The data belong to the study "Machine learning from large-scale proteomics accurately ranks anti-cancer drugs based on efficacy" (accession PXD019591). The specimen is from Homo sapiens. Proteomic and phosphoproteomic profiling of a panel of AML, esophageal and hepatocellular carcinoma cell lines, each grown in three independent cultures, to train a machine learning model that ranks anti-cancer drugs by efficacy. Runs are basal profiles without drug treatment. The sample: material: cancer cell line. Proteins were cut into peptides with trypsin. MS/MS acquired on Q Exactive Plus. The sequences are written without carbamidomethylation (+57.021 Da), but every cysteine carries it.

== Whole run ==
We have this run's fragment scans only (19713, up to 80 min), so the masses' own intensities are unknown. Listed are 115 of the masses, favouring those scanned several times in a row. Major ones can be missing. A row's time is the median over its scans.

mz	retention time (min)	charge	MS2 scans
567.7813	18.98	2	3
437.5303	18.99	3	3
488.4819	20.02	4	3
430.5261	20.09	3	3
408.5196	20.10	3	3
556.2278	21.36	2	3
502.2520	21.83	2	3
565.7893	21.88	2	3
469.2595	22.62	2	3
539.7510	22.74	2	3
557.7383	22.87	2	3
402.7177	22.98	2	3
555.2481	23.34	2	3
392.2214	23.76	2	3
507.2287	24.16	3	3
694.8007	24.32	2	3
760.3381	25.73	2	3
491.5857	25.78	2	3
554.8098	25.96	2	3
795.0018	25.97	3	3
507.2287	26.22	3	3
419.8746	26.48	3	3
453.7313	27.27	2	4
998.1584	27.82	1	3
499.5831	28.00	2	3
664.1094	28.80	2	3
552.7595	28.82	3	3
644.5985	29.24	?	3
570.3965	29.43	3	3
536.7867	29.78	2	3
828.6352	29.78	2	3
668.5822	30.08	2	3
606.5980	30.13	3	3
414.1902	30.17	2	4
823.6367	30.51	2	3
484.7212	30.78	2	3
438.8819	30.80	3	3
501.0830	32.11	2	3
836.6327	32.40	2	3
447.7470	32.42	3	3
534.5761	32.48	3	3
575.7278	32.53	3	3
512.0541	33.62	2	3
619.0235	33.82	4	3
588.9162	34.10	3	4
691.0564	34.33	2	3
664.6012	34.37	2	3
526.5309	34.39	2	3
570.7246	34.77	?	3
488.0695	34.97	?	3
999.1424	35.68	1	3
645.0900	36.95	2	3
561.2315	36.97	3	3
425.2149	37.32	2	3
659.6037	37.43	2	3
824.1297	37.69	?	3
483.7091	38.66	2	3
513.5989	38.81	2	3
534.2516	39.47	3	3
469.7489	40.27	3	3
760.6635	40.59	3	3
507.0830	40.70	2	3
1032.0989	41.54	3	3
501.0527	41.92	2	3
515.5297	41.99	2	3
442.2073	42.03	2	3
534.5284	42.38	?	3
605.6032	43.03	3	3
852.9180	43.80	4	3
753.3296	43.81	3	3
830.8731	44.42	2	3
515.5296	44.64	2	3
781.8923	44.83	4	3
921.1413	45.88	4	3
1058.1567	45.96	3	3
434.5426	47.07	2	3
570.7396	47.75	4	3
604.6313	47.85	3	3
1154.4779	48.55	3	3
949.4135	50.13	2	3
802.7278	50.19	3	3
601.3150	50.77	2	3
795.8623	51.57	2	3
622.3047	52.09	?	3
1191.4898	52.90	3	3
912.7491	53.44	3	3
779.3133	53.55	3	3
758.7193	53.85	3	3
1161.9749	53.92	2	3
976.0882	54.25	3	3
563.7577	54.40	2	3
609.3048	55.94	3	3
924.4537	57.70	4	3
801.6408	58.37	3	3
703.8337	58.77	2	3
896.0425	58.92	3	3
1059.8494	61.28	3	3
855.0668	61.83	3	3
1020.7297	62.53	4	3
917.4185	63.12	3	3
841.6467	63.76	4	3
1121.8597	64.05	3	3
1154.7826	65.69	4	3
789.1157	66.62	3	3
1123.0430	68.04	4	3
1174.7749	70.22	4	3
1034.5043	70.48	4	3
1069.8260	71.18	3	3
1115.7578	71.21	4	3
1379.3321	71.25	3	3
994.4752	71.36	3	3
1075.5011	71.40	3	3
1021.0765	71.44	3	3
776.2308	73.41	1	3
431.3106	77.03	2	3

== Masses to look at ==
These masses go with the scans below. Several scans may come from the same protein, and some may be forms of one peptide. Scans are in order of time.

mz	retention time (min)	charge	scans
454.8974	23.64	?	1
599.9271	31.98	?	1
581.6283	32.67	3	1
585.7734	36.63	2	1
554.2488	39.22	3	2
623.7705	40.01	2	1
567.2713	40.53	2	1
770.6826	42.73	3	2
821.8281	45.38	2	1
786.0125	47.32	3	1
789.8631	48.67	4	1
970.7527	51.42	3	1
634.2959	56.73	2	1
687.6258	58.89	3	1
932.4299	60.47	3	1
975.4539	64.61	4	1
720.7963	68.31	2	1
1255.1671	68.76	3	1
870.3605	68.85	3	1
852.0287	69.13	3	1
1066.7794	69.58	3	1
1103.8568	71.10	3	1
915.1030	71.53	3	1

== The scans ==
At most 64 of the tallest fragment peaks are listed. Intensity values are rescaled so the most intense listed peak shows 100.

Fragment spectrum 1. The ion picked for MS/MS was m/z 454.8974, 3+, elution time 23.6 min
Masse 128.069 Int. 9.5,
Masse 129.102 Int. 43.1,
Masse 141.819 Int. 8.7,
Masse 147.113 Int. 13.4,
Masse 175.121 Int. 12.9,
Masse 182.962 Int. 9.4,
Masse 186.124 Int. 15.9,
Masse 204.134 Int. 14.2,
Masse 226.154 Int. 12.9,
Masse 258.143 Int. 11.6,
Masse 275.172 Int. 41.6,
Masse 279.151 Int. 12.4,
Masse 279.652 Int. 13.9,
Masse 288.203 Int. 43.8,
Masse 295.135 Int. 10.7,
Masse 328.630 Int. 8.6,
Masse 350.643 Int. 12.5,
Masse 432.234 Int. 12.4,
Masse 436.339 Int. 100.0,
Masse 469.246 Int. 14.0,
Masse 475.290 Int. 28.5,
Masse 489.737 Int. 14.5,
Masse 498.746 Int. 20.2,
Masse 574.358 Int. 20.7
Assignment: KPS[Phospho]HTSAVSIAGK
Reliability: low, 55%
Also possible: KPSHTS[Phospho]AVSIAGK [very low, 25%]; KPSHT[Phospho]SAVSIAGK [very low, 20%]
The site of the modification is ambiguous.
Fragments explained for the leading candidate:
129.102: y1-H2O
147.113: y1
186.124: y2-H2O
204.134: y2
226.154: b2
258.143: y3-NH3
275.172: y3
350.643: b6-H2O^2+
432.234: b4-H3PO4
475.290: y5
574.358: y6

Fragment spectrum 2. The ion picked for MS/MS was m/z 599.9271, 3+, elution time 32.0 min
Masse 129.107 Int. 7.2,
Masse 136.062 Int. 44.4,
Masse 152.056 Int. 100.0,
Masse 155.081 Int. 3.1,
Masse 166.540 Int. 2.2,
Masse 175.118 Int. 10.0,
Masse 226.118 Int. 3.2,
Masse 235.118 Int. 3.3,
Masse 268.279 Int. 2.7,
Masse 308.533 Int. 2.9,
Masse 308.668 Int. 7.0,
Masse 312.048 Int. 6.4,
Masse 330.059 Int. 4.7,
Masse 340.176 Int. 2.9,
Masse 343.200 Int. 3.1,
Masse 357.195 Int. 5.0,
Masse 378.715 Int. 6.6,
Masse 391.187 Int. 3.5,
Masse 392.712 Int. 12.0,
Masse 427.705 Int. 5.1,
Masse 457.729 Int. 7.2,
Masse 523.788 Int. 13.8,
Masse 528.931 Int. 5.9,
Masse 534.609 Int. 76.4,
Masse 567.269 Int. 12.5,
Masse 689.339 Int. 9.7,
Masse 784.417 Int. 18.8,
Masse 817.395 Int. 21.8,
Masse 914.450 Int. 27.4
Assignment: RNS[Phospho]TDSRPVS[Phospho]VTYR
Reliability: very low, 15%
Also possible: RNS[Phospho]TDSRPVSVT[Phospho]YR [very low, 10%]; RNS[Phospho]TDS[Phospho]RPVSVTYR [very low, 10%]; other [moderate, 65%]
The site of the modification is ambiguous.
Fragments explained for the leading candidate:
175.118: y1
340.176: b3-H3PO4
523.788: y9-H3PO4^2+
567.269: prec-H3PO4^3+

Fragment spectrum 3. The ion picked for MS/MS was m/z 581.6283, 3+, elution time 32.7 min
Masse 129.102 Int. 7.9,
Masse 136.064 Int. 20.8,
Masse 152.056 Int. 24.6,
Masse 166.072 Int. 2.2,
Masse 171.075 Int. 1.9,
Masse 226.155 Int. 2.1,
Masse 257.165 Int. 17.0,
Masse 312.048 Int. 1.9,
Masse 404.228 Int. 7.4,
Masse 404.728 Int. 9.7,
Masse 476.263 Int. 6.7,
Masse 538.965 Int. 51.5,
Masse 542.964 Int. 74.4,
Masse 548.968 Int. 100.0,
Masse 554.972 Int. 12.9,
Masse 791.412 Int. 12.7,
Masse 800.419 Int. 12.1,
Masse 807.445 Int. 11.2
Assignment: no peptide assigned

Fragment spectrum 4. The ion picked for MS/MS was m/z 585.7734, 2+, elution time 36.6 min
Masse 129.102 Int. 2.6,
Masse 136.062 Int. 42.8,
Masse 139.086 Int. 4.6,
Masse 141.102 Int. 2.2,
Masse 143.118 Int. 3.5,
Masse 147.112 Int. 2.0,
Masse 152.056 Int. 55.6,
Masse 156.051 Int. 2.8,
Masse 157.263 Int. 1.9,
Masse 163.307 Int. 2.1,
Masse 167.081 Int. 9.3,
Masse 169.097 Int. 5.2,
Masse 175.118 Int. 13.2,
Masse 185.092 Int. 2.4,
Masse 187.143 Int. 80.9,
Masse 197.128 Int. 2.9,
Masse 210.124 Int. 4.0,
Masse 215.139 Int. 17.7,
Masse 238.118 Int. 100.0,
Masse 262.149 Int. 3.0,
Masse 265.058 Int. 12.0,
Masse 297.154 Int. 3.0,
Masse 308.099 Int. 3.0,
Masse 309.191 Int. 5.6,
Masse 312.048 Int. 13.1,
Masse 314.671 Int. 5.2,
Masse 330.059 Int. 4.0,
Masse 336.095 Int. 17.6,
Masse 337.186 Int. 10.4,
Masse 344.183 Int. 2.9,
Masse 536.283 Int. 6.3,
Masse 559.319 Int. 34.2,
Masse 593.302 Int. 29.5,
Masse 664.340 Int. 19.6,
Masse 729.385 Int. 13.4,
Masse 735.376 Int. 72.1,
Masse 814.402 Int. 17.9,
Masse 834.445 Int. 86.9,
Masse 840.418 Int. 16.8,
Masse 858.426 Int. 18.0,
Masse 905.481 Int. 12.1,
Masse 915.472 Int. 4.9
Assignment: TIETS[Phospho]PSLSR
Reliability: low, 55%
Also possible: TIET[Phospho]SPSLSR [very low, 30%]; other [very low, 15%]
The site of the modification is ambiguous.
Fragments explained for the leading candidate:
175.118: y1
187.143: a2
197.128: b2-H2O
215.139: b2
262.149: y2
314.671: y6-H3PO4^2+
344.183: b3
559.319: y5
729.385: y7-H3PO4
858.426: y8-H3PO4

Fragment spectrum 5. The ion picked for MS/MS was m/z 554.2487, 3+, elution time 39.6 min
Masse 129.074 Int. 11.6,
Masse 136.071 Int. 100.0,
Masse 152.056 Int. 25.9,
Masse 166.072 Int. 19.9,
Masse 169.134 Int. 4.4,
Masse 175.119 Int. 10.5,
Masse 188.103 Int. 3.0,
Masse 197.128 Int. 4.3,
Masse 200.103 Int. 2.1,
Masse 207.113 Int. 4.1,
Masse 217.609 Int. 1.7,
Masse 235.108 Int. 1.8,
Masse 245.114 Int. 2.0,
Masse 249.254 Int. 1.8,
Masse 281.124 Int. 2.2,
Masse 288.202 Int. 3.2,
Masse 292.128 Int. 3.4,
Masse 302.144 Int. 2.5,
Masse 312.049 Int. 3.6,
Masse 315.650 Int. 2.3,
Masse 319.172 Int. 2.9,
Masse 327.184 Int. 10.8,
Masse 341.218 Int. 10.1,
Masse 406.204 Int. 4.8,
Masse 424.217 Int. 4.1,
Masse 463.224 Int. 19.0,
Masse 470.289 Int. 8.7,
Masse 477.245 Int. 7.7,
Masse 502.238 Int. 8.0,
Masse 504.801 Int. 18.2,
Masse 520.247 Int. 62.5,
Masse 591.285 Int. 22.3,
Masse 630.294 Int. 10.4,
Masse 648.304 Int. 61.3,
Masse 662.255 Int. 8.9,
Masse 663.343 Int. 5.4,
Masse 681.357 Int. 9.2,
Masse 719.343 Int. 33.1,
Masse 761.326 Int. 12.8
Assignment: PVS[Phospho]SAASVYAGAGGSGSR
Reliability: low, 50%
Also possible: PVSS[Phospho]AASVYAGAGGSGSR [low, 40%]; PVSSAAS[Phospho]VYAGAGGSGSR [very low, 10%]
The site of the modification is ambiguous.
Fragments explained for the leading candidate:
169.134: a2
175.119: y1
197.128: b2
200.103: internal AGA
207.113: internal YA-CO
235.108: internal YA
292.128: internal YAG
302.144: y3-NH3
315.650: y8-H2O^2+
319.172: y3
406.204: y4
424.217: b5-H3PO4
463.224: y5
502.238: y6-H2O
520.247: y6
591.285: y7
630.294: y8-H2O
648.304: y8
662.255: b7-H2O
681.357: b8-H3PO4
719.343: y9
761.326: b8-H2O

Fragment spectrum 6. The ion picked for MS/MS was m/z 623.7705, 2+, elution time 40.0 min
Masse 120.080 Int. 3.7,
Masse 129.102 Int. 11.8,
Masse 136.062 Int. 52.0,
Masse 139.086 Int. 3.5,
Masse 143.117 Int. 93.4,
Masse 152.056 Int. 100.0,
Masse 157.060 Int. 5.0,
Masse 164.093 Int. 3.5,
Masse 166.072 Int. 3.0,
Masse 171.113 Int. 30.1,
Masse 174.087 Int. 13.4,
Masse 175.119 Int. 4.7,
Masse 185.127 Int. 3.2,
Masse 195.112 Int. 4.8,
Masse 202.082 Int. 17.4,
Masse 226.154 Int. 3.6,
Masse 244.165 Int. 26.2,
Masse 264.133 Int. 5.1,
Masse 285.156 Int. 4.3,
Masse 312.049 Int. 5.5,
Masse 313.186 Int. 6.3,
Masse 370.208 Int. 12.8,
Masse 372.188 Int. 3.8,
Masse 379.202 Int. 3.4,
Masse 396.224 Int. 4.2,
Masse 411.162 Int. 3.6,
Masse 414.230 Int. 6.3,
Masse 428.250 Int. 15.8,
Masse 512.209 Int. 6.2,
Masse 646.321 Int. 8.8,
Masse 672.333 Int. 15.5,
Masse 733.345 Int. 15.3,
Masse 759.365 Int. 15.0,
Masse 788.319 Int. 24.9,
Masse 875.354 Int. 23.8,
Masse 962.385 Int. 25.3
Assignment: GLNSSFETS[Phospho]PK
Reliability: very high, 99%
Also possible: none found
Peaks accounted for:
120.080: F immonium
129.102: y1-H2O
143.117: a2
171.113: b2
174.087: internal NS-CO
202.082: internal NS
226.154: y2-H2O
244.165: y2
285.156: b3
313.186: y3-H3PO4
372.188: b4
411.162: y3
414.230: y4-H3PO4
512.209: y4
788.319: y6
875.354: y7
962.385: y8

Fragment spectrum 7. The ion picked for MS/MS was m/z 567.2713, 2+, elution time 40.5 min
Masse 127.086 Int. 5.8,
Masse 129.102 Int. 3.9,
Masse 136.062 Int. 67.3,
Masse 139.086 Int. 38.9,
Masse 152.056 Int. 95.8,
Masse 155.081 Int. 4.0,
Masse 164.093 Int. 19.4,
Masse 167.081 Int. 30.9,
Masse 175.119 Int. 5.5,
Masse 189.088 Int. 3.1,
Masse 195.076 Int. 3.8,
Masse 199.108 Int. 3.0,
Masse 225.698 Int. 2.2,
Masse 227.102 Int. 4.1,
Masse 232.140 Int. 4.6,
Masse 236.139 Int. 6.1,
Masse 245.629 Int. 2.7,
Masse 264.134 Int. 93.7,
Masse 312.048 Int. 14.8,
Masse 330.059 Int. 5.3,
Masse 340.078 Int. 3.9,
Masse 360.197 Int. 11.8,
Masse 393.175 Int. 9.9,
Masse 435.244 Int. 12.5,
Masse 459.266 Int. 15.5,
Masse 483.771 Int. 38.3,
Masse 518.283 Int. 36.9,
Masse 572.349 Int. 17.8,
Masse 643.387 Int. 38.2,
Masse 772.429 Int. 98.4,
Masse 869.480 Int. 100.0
Assignment: S[Phospho]PPEALVQGR
Reliability: very high, 99%
Also possible: none found
Peaks accounted for:
167.081: b2-H3PO4
175.119: y1
199.108: internal PE-CO
227.102: internal PE
232.140: y2
264.134: b3-H3PO4
360.197: y3
393.175: b4-H3PO4
435.244: y8^2+
459.266: y4
483.771: y9^2+
518.283: prec-H3PO4^2+
572.349: y5
643.387: y6
772.429: y7
869.480: y8

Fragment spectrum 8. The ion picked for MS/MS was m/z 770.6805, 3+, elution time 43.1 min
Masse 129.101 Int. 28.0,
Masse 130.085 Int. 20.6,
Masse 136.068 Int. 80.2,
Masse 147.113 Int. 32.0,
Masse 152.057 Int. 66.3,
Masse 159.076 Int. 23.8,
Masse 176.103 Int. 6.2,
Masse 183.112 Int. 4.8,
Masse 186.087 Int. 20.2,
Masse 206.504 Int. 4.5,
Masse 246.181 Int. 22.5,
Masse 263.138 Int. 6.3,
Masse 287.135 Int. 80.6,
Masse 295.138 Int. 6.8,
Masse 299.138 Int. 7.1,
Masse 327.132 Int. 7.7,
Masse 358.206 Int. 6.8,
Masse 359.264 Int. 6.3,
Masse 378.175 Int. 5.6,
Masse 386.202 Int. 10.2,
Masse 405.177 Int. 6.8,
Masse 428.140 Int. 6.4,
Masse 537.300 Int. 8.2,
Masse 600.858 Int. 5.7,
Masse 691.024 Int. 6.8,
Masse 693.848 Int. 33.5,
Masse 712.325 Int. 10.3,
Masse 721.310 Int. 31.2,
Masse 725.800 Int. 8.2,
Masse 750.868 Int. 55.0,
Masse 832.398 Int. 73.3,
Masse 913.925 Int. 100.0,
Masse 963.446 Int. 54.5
Assignment: TGQVYYNT[Phospho]DDEREGGSVLVK
Reliability: moderate, 80%
Also possible: TGQVYYNTDDEREGGS[Phospho]VLVK [very low, 20%]
The site of the modification is ambiguous.
Fragments explained for the leading candidate:
129.101: y1-H2O
130.085: y1-NH3
147.113: y1
159.076: b2
186.087: internal GQ
246.181: y2
263.138: internal VY
287.135: b3
299.138: internal YY-CO
327.132: internal YY
358.206: a4
359.264: y3
386.202: b4
537.300: y10^2+
693.848: y13-H3PO4^2+
712.325: b6
750.868: y14-H3PO4^2+
832.398: y15-H3PO4^2+
913.925: y16-H3PO4^2+

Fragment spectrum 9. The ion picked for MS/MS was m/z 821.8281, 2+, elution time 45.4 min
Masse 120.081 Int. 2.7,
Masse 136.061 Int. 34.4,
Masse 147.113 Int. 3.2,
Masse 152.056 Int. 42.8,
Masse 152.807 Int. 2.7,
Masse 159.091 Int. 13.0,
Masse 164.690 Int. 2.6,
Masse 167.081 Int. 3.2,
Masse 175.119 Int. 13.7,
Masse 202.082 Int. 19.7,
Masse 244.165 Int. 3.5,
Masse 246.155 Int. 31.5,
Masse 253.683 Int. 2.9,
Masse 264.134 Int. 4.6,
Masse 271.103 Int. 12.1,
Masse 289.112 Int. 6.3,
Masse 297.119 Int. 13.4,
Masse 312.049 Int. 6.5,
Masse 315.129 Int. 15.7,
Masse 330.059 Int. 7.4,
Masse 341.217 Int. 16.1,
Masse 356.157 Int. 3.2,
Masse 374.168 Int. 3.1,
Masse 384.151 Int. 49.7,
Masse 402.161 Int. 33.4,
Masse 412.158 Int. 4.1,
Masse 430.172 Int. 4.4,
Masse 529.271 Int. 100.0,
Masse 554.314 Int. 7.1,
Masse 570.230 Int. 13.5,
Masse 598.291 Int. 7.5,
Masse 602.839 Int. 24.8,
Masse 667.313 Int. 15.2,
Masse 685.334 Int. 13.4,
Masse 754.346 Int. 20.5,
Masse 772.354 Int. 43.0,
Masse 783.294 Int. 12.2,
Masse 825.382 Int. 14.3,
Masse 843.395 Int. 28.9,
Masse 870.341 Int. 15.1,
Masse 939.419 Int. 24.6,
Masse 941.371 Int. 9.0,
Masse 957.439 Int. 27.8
Assignment: [Acetyl]-ASNSWNASSS[Phospho]PGEAR
Reliability: very high, 98%
Also possible: none found
Peaks accounted for:
159.091: W immonium
175.119: y1
202.082: internal SN
246.155: y2
271.103: internal SNS-H2O
289.112: internal SNS
297.119: b3-H2O
315.129: b3
374.168: a4
384.151: b4-H2O
402.161: b4
529.271: y5
570.230: b5-H2O
598.291: y6-H3PO4
772.354: y8-H3PO4
783.294: y7
843.395: y9-H3PO4
870.341: y8
941.371: y9
957.439: y10-H3PO4

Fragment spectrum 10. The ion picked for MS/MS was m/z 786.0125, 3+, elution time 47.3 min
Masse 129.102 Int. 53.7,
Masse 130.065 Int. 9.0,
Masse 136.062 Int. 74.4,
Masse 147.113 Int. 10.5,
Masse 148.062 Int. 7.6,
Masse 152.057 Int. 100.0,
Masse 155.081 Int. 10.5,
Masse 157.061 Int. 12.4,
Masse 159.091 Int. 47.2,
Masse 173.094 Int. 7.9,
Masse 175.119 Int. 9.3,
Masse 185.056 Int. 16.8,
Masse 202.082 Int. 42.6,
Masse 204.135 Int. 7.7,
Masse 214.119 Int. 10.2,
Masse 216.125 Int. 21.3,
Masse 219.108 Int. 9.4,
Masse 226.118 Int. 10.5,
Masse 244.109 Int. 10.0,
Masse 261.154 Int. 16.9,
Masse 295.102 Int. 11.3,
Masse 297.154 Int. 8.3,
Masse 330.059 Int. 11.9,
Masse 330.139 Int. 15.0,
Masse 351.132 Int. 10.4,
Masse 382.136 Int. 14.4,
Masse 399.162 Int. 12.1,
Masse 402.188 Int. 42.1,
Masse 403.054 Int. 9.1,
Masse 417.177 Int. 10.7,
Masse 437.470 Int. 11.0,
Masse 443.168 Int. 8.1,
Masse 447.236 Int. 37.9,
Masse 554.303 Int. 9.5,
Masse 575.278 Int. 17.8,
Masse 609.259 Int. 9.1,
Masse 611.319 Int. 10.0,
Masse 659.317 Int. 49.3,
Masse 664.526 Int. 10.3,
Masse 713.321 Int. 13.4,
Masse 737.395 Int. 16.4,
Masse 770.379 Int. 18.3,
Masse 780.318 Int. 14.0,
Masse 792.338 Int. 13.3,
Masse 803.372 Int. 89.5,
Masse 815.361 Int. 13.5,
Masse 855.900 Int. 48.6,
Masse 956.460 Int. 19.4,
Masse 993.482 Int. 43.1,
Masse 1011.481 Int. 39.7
Assignment: SNQSLGWGDSSKPVSS[Phospho]PDWNK
Reliability: moderate, 75%
Also possible: SNQSLGWGDSSKPVS[Phospho]SPDWNK [very low, 20%]
The site of the modification is ambiguous.
Fragments explained for the leading candidate:
129.102: y1-H2O
147.113: y1
159.091: W immonium
185.056: b2-NH3
202.082: b2
261.154: y2
330.139: b3
399.162: b4-H2O
417.177: b4
447.236: y3
659.317: y5
792.338: y14^2+
815.361: y7-H3PO4
1011.481: y9-H3PO4

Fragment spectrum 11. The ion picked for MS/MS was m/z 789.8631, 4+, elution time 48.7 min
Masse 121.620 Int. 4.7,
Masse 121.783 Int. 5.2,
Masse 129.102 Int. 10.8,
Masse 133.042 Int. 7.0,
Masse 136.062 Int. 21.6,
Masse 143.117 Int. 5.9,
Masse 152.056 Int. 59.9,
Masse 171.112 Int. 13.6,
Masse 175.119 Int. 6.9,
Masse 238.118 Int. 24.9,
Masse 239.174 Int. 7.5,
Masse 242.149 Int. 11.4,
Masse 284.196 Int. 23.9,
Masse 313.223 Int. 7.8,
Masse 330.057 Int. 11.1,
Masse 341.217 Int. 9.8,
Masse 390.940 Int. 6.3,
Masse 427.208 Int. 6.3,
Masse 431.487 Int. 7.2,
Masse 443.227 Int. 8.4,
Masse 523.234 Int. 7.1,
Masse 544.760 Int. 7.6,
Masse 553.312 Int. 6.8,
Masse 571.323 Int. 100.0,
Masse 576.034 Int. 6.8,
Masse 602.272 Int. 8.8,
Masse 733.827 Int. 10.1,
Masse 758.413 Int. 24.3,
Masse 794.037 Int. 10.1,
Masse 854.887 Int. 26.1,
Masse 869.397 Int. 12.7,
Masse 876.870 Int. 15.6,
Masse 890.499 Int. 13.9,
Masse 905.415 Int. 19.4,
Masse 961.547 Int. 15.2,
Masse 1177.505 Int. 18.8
Assignment: LGLAVIHGEAQCTELDMDDGRHS[Phospho]PPMVK
Reliability: high, 90%
Also possible: none found
Peaks accounted for:
129.102: y1-H2O
133.042: C(cam) immonium
143.117: a2
171.112: b2
242.149: internal GLA
284.196: b3
341.217: internal GLAV
544.760: y9^2+
571.323: y5
602.272: y10^2+
733.827: y13-H3PO4^2+
854.887: y15-H3PO4^2+
890.499: b9
905.415: y16-H3PO4^2+
961.547: b10

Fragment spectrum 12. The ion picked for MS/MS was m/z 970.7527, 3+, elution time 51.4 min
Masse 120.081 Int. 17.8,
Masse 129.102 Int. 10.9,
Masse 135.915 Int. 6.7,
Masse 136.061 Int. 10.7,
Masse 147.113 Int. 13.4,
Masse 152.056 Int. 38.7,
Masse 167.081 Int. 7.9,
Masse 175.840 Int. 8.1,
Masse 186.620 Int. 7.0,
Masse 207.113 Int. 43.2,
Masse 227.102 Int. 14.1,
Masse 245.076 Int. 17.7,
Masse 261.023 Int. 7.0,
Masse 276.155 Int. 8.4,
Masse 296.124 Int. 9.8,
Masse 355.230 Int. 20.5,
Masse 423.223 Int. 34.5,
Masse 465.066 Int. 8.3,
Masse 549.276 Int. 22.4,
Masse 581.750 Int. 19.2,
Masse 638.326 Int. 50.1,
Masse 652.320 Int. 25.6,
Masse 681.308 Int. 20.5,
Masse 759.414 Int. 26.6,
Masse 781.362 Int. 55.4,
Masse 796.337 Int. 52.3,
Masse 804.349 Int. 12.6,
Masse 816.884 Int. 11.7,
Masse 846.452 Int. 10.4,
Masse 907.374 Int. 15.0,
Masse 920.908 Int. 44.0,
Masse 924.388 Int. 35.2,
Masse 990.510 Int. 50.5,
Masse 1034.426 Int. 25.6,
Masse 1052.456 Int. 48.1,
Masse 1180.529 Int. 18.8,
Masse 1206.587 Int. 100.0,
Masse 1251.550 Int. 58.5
Assignment: SFGTRPLSSGFS[Phospho]PEEAQQQDEEFEK
Reliability: high, 95%
Also possible: none found
Peaks accounted for:
120.081: F immonium
129.102: y1-H2O
147.113: y1
207.113: a2
227.102: internal PE
245.076: internal DE
276.155: y2
423.223: y3
549.276: b5
581.750: y9-H2O^2+
652.320: b13-H3PO4^2+
681.308: y5
759.414: b7
781.362: b15-H3PO4^2+
796.337: y6
816.884: b16-H3PO4^2+
846.452: b8
907.374: y7-NH3
920.908: b17-H2O^2+
924.388: y7
990.510: b10
1034.426: y8-H2O
1052.456: y8
1180.529: y9
1206.587: b12-H3PO4
1251.550: y10

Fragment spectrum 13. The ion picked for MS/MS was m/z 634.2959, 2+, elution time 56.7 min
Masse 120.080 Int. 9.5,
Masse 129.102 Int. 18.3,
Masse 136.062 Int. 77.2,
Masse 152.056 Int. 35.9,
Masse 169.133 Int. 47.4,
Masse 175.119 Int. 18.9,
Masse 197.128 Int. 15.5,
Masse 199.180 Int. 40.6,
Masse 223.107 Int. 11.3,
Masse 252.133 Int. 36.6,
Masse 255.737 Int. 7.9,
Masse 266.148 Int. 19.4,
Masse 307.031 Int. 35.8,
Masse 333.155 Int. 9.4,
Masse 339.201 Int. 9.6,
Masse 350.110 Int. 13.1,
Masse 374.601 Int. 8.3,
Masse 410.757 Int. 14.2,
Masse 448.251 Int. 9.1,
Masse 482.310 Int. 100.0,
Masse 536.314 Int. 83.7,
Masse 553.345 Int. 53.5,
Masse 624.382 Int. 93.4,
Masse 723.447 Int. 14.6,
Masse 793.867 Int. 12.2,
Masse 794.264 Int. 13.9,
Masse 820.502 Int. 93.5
Assignment: S[Phospho]LS[Phospho]PVAAPPLR
Reliability: very high, 99%
Also possible: none found
Peaks accounted for:
169.133: internal PV-CO
175.119: y1
197.128: internal PV
266.148: internal APP
339.201: internal PVAA
350.110: b3-H3PO4
410.757: y8^2+
482.310: y4
536.314: y5-NH3
553.345: y5
624.382: y6
723.447: y7
820.502: y8

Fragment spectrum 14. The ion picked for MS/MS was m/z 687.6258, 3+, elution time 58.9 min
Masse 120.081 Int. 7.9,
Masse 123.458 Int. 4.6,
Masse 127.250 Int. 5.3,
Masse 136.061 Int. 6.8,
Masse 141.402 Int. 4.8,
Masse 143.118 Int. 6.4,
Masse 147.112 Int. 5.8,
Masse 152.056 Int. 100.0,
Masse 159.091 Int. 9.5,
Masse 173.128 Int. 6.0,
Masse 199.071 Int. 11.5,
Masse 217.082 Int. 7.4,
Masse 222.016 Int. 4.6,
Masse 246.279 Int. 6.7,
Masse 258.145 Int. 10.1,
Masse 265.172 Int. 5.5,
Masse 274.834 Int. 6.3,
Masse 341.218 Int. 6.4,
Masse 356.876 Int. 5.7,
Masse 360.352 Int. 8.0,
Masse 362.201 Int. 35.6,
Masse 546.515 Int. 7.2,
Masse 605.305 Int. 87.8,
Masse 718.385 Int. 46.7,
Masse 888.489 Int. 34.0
Assignment: DTQS[Phospho]PSTCSEGLLGWSQK
Reliability: moderate, 65%
Also possible: DTQSPS[Phospho]TCSEGLLGWSQK [very low, 10%]; DTQSPSTCS[Phospho]EGLLGWSQK [very low, 5%]; other [very low, 20%]
The site of the modification is ambiguous.
Fragments explained for the leading candidate:
147.112: y1
159.091: W immonium
199.071: b2-H2O
217.082: b2
258.145: y2-NH3
341.218: internal GLLG
362.201: y3
605.305: y5
718.385: y6
888.489: y8

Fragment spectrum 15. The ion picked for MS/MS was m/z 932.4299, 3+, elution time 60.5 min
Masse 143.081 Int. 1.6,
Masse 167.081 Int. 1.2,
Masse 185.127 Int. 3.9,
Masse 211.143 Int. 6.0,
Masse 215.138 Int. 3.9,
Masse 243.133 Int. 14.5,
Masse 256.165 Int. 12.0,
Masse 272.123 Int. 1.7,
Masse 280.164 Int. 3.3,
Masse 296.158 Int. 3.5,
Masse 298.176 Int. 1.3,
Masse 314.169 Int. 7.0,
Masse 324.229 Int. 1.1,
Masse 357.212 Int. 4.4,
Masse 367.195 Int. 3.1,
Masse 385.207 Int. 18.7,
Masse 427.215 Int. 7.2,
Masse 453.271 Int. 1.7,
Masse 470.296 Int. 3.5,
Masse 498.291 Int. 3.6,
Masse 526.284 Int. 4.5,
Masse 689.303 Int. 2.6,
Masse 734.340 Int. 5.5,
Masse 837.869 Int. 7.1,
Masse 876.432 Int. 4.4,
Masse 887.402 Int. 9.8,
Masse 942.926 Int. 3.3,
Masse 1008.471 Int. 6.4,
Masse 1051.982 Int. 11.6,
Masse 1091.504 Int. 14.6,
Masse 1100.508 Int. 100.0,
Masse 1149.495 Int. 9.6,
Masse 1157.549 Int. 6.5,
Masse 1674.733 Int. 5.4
Assignment: AAIELPSLEVLS[Phospho]DQEEDREQCGVK
Reliability: high, 90%
Also possible: none found
Peaks accounted for:
143.081: b2
185.127: internal AI
211.143: internal LP
215.138: internal IE-CO
243.133: internal IE
256.165: b3
280.164: internal LPS-H2O
296.158: internal AIE-H2O
298.176: internal LPS
314.169: internal AIE
357.212: a4
367.195: b4-H2O
385.207: b4
427.215: internal ELPS
453.271: internal IELP
470.296: a5
498.291: b5
526.284: internal PSLEV
689.303: y11^2+
837.869: y14-H3PO4^2+
876.432: y7
887.402: y15-H3PO4^2+
1008.471: y17-H3PO4^2+
1051.982: y18-H3PO4^2+
1100.508: y19-H3PO4^2+
1149.495: y19^2+
1674.733: y14-H3PO4

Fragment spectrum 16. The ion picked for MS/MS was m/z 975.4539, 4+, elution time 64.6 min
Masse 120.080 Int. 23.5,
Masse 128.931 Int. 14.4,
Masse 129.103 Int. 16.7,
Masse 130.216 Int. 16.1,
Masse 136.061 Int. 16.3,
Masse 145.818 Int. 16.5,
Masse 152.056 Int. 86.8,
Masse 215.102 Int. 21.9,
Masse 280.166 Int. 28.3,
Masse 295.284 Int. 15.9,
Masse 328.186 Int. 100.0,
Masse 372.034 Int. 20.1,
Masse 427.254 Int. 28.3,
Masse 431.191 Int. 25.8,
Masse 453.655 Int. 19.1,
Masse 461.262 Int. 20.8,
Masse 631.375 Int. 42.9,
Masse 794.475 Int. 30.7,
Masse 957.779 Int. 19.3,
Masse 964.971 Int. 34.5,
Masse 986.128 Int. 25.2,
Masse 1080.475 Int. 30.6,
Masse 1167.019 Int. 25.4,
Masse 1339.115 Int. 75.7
Assignment: VDLVSFPSS[Phospho]PIMVDNDSSGTSDKDHSEILDGISNIK
Reliability: very low, 35%
Also possible: VDLVSFPS[Phospho]SPIMVDNDSSGTSDKDHSEILDGISNIK [very low, 10%]; other [low, 55%]
The site of the modification is ambiguous.
Fragments explained for the leading candidate:
120.080: F immonium
129.103: y1-H2O
215.102: b2
328.186: b3
427.254: b4
631.375: y6
964.971: y18^2+
1339.115: y25^2+

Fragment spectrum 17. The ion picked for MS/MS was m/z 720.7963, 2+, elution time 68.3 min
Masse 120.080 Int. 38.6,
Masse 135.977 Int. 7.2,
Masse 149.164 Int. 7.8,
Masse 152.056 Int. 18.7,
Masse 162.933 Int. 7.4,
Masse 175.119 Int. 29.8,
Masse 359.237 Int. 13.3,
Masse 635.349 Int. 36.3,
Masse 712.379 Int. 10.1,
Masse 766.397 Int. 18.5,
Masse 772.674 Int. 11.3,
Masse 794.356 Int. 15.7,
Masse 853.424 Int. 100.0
Assignment: TGS[Phospho]DFSMFEALR
Reliability: moderate, 65%
Also possible: T[Phospho]GSDFSMFEALR [very low, 25%]
The site of the modification is ambiguous.
Fragments explained for the leading candidate:
120.080: F immonium
175.119: y1
359.237: y3
635.349: y5
766.397: y6
853.424: y7

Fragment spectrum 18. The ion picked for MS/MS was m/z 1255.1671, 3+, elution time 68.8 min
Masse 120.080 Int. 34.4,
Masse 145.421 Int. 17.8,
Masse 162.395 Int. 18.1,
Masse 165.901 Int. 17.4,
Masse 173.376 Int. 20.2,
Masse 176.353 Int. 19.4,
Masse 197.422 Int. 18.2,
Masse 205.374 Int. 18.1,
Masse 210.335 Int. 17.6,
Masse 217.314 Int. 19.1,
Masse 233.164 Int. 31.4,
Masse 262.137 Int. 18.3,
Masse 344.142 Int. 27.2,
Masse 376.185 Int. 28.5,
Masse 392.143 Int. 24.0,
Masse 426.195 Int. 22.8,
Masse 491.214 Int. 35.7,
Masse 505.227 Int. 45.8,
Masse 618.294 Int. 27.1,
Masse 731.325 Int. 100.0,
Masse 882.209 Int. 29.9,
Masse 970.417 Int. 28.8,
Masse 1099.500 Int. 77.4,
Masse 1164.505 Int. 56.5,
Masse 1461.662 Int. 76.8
Assignment: IFDEVMGCFSDS[Phospho]PPQS[Phospho]PTFPEAGHTSLYDEDK
Reliability: low, 40%
Also possible: IFDEVMGCFS[Phospho]DSPPQS[Phospho]PTFPEAGHTSLYDEDK [very low, 10%]; IFDEVMGCFSDS[Phospho]PPQSPT[Phospho]FPEAGHTSLYDEDK [very low, 5%]; other [low, 45%]
The site of the modification is ambiguous.
Fragments explained for the leading candidate:
120.080: F immonium
233.164: a2
262.137: y2
344.142: internal DEV
376.185: b3
392.143: internal FDE
426.195: y7-H2O^2+
491.214: internal FDEV
505.227: b4
731.325: y13^2+
970.417: y8
1099.500: y20-H3PO4^2+
1164.505: y10
1461.662: y13

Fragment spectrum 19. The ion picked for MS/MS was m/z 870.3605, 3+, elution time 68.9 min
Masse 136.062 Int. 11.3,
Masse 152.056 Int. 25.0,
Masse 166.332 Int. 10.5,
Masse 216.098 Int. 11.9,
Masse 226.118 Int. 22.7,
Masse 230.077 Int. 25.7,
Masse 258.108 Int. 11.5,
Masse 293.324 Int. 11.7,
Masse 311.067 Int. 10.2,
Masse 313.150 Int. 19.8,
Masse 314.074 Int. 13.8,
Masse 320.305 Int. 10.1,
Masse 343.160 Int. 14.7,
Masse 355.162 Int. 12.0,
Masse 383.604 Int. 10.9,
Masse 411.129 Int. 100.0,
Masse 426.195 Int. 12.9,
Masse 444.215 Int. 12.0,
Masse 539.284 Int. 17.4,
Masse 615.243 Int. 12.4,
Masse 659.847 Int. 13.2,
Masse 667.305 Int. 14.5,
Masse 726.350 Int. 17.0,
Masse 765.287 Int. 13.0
Assignment: DNLTLWTADNAGEEGGEAPQEPQS[Phospho]
Reliability: high, 90%
Also possible: none found
Peaks accounted for:
216.098: y2-H3PO4
226.118: internal PQ
230.077: b2
258.108: internal QE
313.150: y3-H3PO4
314.074: y2
343.160: b3
355.162: internal PQE
411.129: y3
426.195: b4-H2O
444.215: b4
539.284: b5-H2O
667.305: y6-H3PO4
726.350: b6-NH3
765.287: y6

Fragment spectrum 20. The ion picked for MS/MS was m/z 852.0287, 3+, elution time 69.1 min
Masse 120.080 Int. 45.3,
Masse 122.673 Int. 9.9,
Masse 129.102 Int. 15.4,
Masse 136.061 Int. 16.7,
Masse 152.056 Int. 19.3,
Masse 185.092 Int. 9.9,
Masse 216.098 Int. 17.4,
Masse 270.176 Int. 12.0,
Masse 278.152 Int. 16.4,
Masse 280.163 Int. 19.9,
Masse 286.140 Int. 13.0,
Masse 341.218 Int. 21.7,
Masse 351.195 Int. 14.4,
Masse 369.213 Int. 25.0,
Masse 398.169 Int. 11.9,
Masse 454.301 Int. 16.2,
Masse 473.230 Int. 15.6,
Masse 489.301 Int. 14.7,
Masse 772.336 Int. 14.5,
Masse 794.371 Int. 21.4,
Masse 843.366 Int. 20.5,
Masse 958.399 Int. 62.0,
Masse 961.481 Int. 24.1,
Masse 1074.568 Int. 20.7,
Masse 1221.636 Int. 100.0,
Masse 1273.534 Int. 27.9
Assignment: ASSQVLSES[Phospho]PSQDSLDAFMSEMK
Reliability: moderate, 65%
Also possible: ASSQVLS[Phospho]ESPSQDSLDAFMSEMK [very low, 10%]; ASSQVLSESPS[Phospho]QDSLDAFMSEMK [very low, 5%]; other [very low, 20%]
The site of the modification is ambiguous.
Fragments explained for the leading candidate:
120.080: F immonium
129.102: y1-H2O
278.152: y2
341.218: internal QVL
473.230: b5
772.336: y6
843.366: y7
958.399: y8
1273.534: y11

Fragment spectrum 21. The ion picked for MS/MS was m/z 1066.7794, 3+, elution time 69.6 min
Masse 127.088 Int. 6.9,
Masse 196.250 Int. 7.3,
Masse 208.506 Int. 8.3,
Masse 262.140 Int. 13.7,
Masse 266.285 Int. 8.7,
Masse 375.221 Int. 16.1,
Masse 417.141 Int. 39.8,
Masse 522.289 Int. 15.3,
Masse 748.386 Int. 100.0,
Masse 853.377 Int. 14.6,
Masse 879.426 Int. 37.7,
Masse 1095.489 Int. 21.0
Assignment: DSMTVSEVTASISS[Phospho]PSEEDASEMPEFLDK
Reliability: very low, 20%
Also possible: DSMTVSEVTASISSPS[Phospho]EEDASEMPEFLDK [very low, 15%]; DS[Phospho]MTVSEVTASISSPSEEDASEMPEFLDK [very low, 5%]; DSMTVSEVTASIS[Phospho]SPSEEDASEMPEFLDK [very low, 5%]; other [low, 55%]
The site of the modification is ambiguous.
Fragments explained for the leading candidate:
262.140: y2
375.221: y3
417.141: b4-H2O
522.289: y4
748.386: y6
879.426: y7
1095.489: y9

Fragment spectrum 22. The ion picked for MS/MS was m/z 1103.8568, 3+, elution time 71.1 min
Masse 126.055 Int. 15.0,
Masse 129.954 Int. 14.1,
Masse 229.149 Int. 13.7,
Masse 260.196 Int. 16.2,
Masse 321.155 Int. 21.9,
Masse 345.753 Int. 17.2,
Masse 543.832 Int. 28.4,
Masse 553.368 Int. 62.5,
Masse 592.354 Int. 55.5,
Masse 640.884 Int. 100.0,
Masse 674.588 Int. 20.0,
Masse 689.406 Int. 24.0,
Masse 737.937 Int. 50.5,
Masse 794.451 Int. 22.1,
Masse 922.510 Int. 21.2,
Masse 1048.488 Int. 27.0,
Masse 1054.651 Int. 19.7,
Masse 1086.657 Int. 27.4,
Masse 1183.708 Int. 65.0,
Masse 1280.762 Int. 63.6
Assignment: YPLCSADAAVSTT[Phospho]PPGS[Phospho]PPPPPPLPEPPVLK
Reliability: very low, 35%
Also possible: YPLCSADAAVS[Phospho]TT[Phospho]PPGSPPPPPPLPEPPVLK [very low, 10%]; YPLCSADAAVST[Phospho]T[Phospho]PPGSPPPPPPLPEPPVLK [very low, 10%]; YPLCSADAAVS[Phospho]TTPPGS[Phospho]PPPPPPLPEPPVLK [very low, 5%]; other [low, 40%]
The site of the modification is ambiguous.
Fragments explained for the leading candidate:
260.196: y2
543.832: y10^2+
553.368: y5
592.354: y11^2+
640.884: y12^2+
689.406: y13^2+
737.937: y14^2+
1048.488: b10
1086.657: y10
1183.708: y11
1280.762: y12

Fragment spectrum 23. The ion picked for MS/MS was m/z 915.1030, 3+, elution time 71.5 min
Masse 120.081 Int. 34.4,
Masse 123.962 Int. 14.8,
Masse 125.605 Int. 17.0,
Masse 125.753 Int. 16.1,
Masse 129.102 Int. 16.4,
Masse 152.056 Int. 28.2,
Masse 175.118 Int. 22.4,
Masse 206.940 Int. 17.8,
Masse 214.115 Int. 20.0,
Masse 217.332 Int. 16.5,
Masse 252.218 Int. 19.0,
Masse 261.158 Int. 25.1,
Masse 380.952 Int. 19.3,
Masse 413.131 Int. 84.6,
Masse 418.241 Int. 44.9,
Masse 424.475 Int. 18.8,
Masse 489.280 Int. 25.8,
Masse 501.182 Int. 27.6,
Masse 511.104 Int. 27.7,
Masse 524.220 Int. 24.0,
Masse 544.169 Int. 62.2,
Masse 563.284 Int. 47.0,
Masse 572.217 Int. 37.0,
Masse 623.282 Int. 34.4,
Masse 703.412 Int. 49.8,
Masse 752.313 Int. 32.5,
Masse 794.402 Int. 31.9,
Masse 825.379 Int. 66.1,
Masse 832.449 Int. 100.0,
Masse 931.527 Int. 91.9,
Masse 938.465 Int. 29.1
Assignment: SCLYVGM[Oxidation]ASDNVDAAELVETIAATAR
Reliability: high, 90%
Also possible: none found
Peaks accounted for:
175.118: y1
418.241: y4
489.280: y5
524.220: b4
623.282: b5
703.412: y7
832.449: y8
931.527: y9

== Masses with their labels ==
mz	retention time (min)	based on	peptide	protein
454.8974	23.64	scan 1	KPS[Phospho]HTSAVSIAGK (site uncertain)	EML4
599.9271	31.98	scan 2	RNS[Phospho]TDSRPVS[Phospho]VTYR (only a guess)	WDR20, if the peptide is right
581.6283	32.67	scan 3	unlabelled	-
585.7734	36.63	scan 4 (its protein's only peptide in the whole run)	TIETS[Phospho]PSLSR (site uncertain)	FANCI (rests on one peptide)
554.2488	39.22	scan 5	PVS[Phospho]SAASVYAGAGGSGSR (site uncertain)	KRT18 (or a close relative)
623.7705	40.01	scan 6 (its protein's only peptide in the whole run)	GLNSSFETS[Phospho]PK	VRK3 (rests on one peptide)
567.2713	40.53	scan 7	S[Phospho]PPEALVQGR	LIMA1
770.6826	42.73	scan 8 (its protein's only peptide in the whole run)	TGQVYYNT[Phospho]DDEREGGSVLVK (site uncertain)	GRHL2 (rests on one peptide)
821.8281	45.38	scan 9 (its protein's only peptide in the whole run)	[Acetyl]-ASNSWNASSS[Phospho]PGEAR	TEAD3 (rests on one peptide)
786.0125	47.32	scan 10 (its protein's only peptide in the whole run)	SNQSLGWGDSSKPVSS[Phospho]PDWNK (site uncertain)	TNRC6A (rests on one peptide)
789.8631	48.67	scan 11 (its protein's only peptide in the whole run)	LGLAVIHGEAQCTELDMDDGRHS[Phospho]PPMVK	PRPSAP1 (rests on one peptide)
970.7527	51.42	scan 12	SFGTRPLSSGFS[Phospho]PEEAQQQDEEFEK	TNKS1BP1
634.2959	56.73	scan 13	S[Phospho]LS[Phospho]PVAAPPLR	RBM15B
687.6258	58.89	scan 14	DTQS[Phospho]PSTCSEGLLGWSQK (uncertain)	TNKS1BP1, if the peptide is right
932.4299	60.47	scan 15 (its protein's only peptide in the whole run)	AAIELPSLEVLS[Phospho]DQEEDREQCGVK	EIF2AK1 (rests on one peptide)
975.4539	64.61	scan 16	VDLVSFPSS[Phospho]PIMVDNDSSGTSDKDHSEILDGISNIK (only a guess)	TGS1, if the peptide is right
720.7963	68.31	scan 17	TGS[Phospho]DFSMFEALR (site uncertain)	PCM1
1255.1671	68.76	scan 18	IFDEVMGCFSDS[Phospho]PPQS[Phospho]PTFPEAGHTSLYDEDK (only a guess)	ACACA, if the peptide is right
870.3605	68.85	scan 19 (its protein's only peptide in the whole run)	DNLTLWTADNAGEEGGEAPQEPQS[Phospho]	SFN (rests on one peptide)
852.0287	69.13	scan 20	ASSQVLSES[Phospho]PSQDSLDAFMSEMK (site uncertain)	SLC4A1AP
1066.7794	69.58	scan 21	DSMTVSEVTASISS[Phospho]PSEEDASEMPEFLDK (only a guess)	LRBA, if the peptide is right
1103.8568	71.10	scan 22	YPLCSADAAVSTT[Phospho]PPGS[Phospho]PPPPPPLPEPPVLK (only a guess)	DIDO1, if the peptide is right
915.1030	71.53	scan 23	SCLYVGM[Oxidation]ASDNVDAAELVETIAATAR	PDXDC1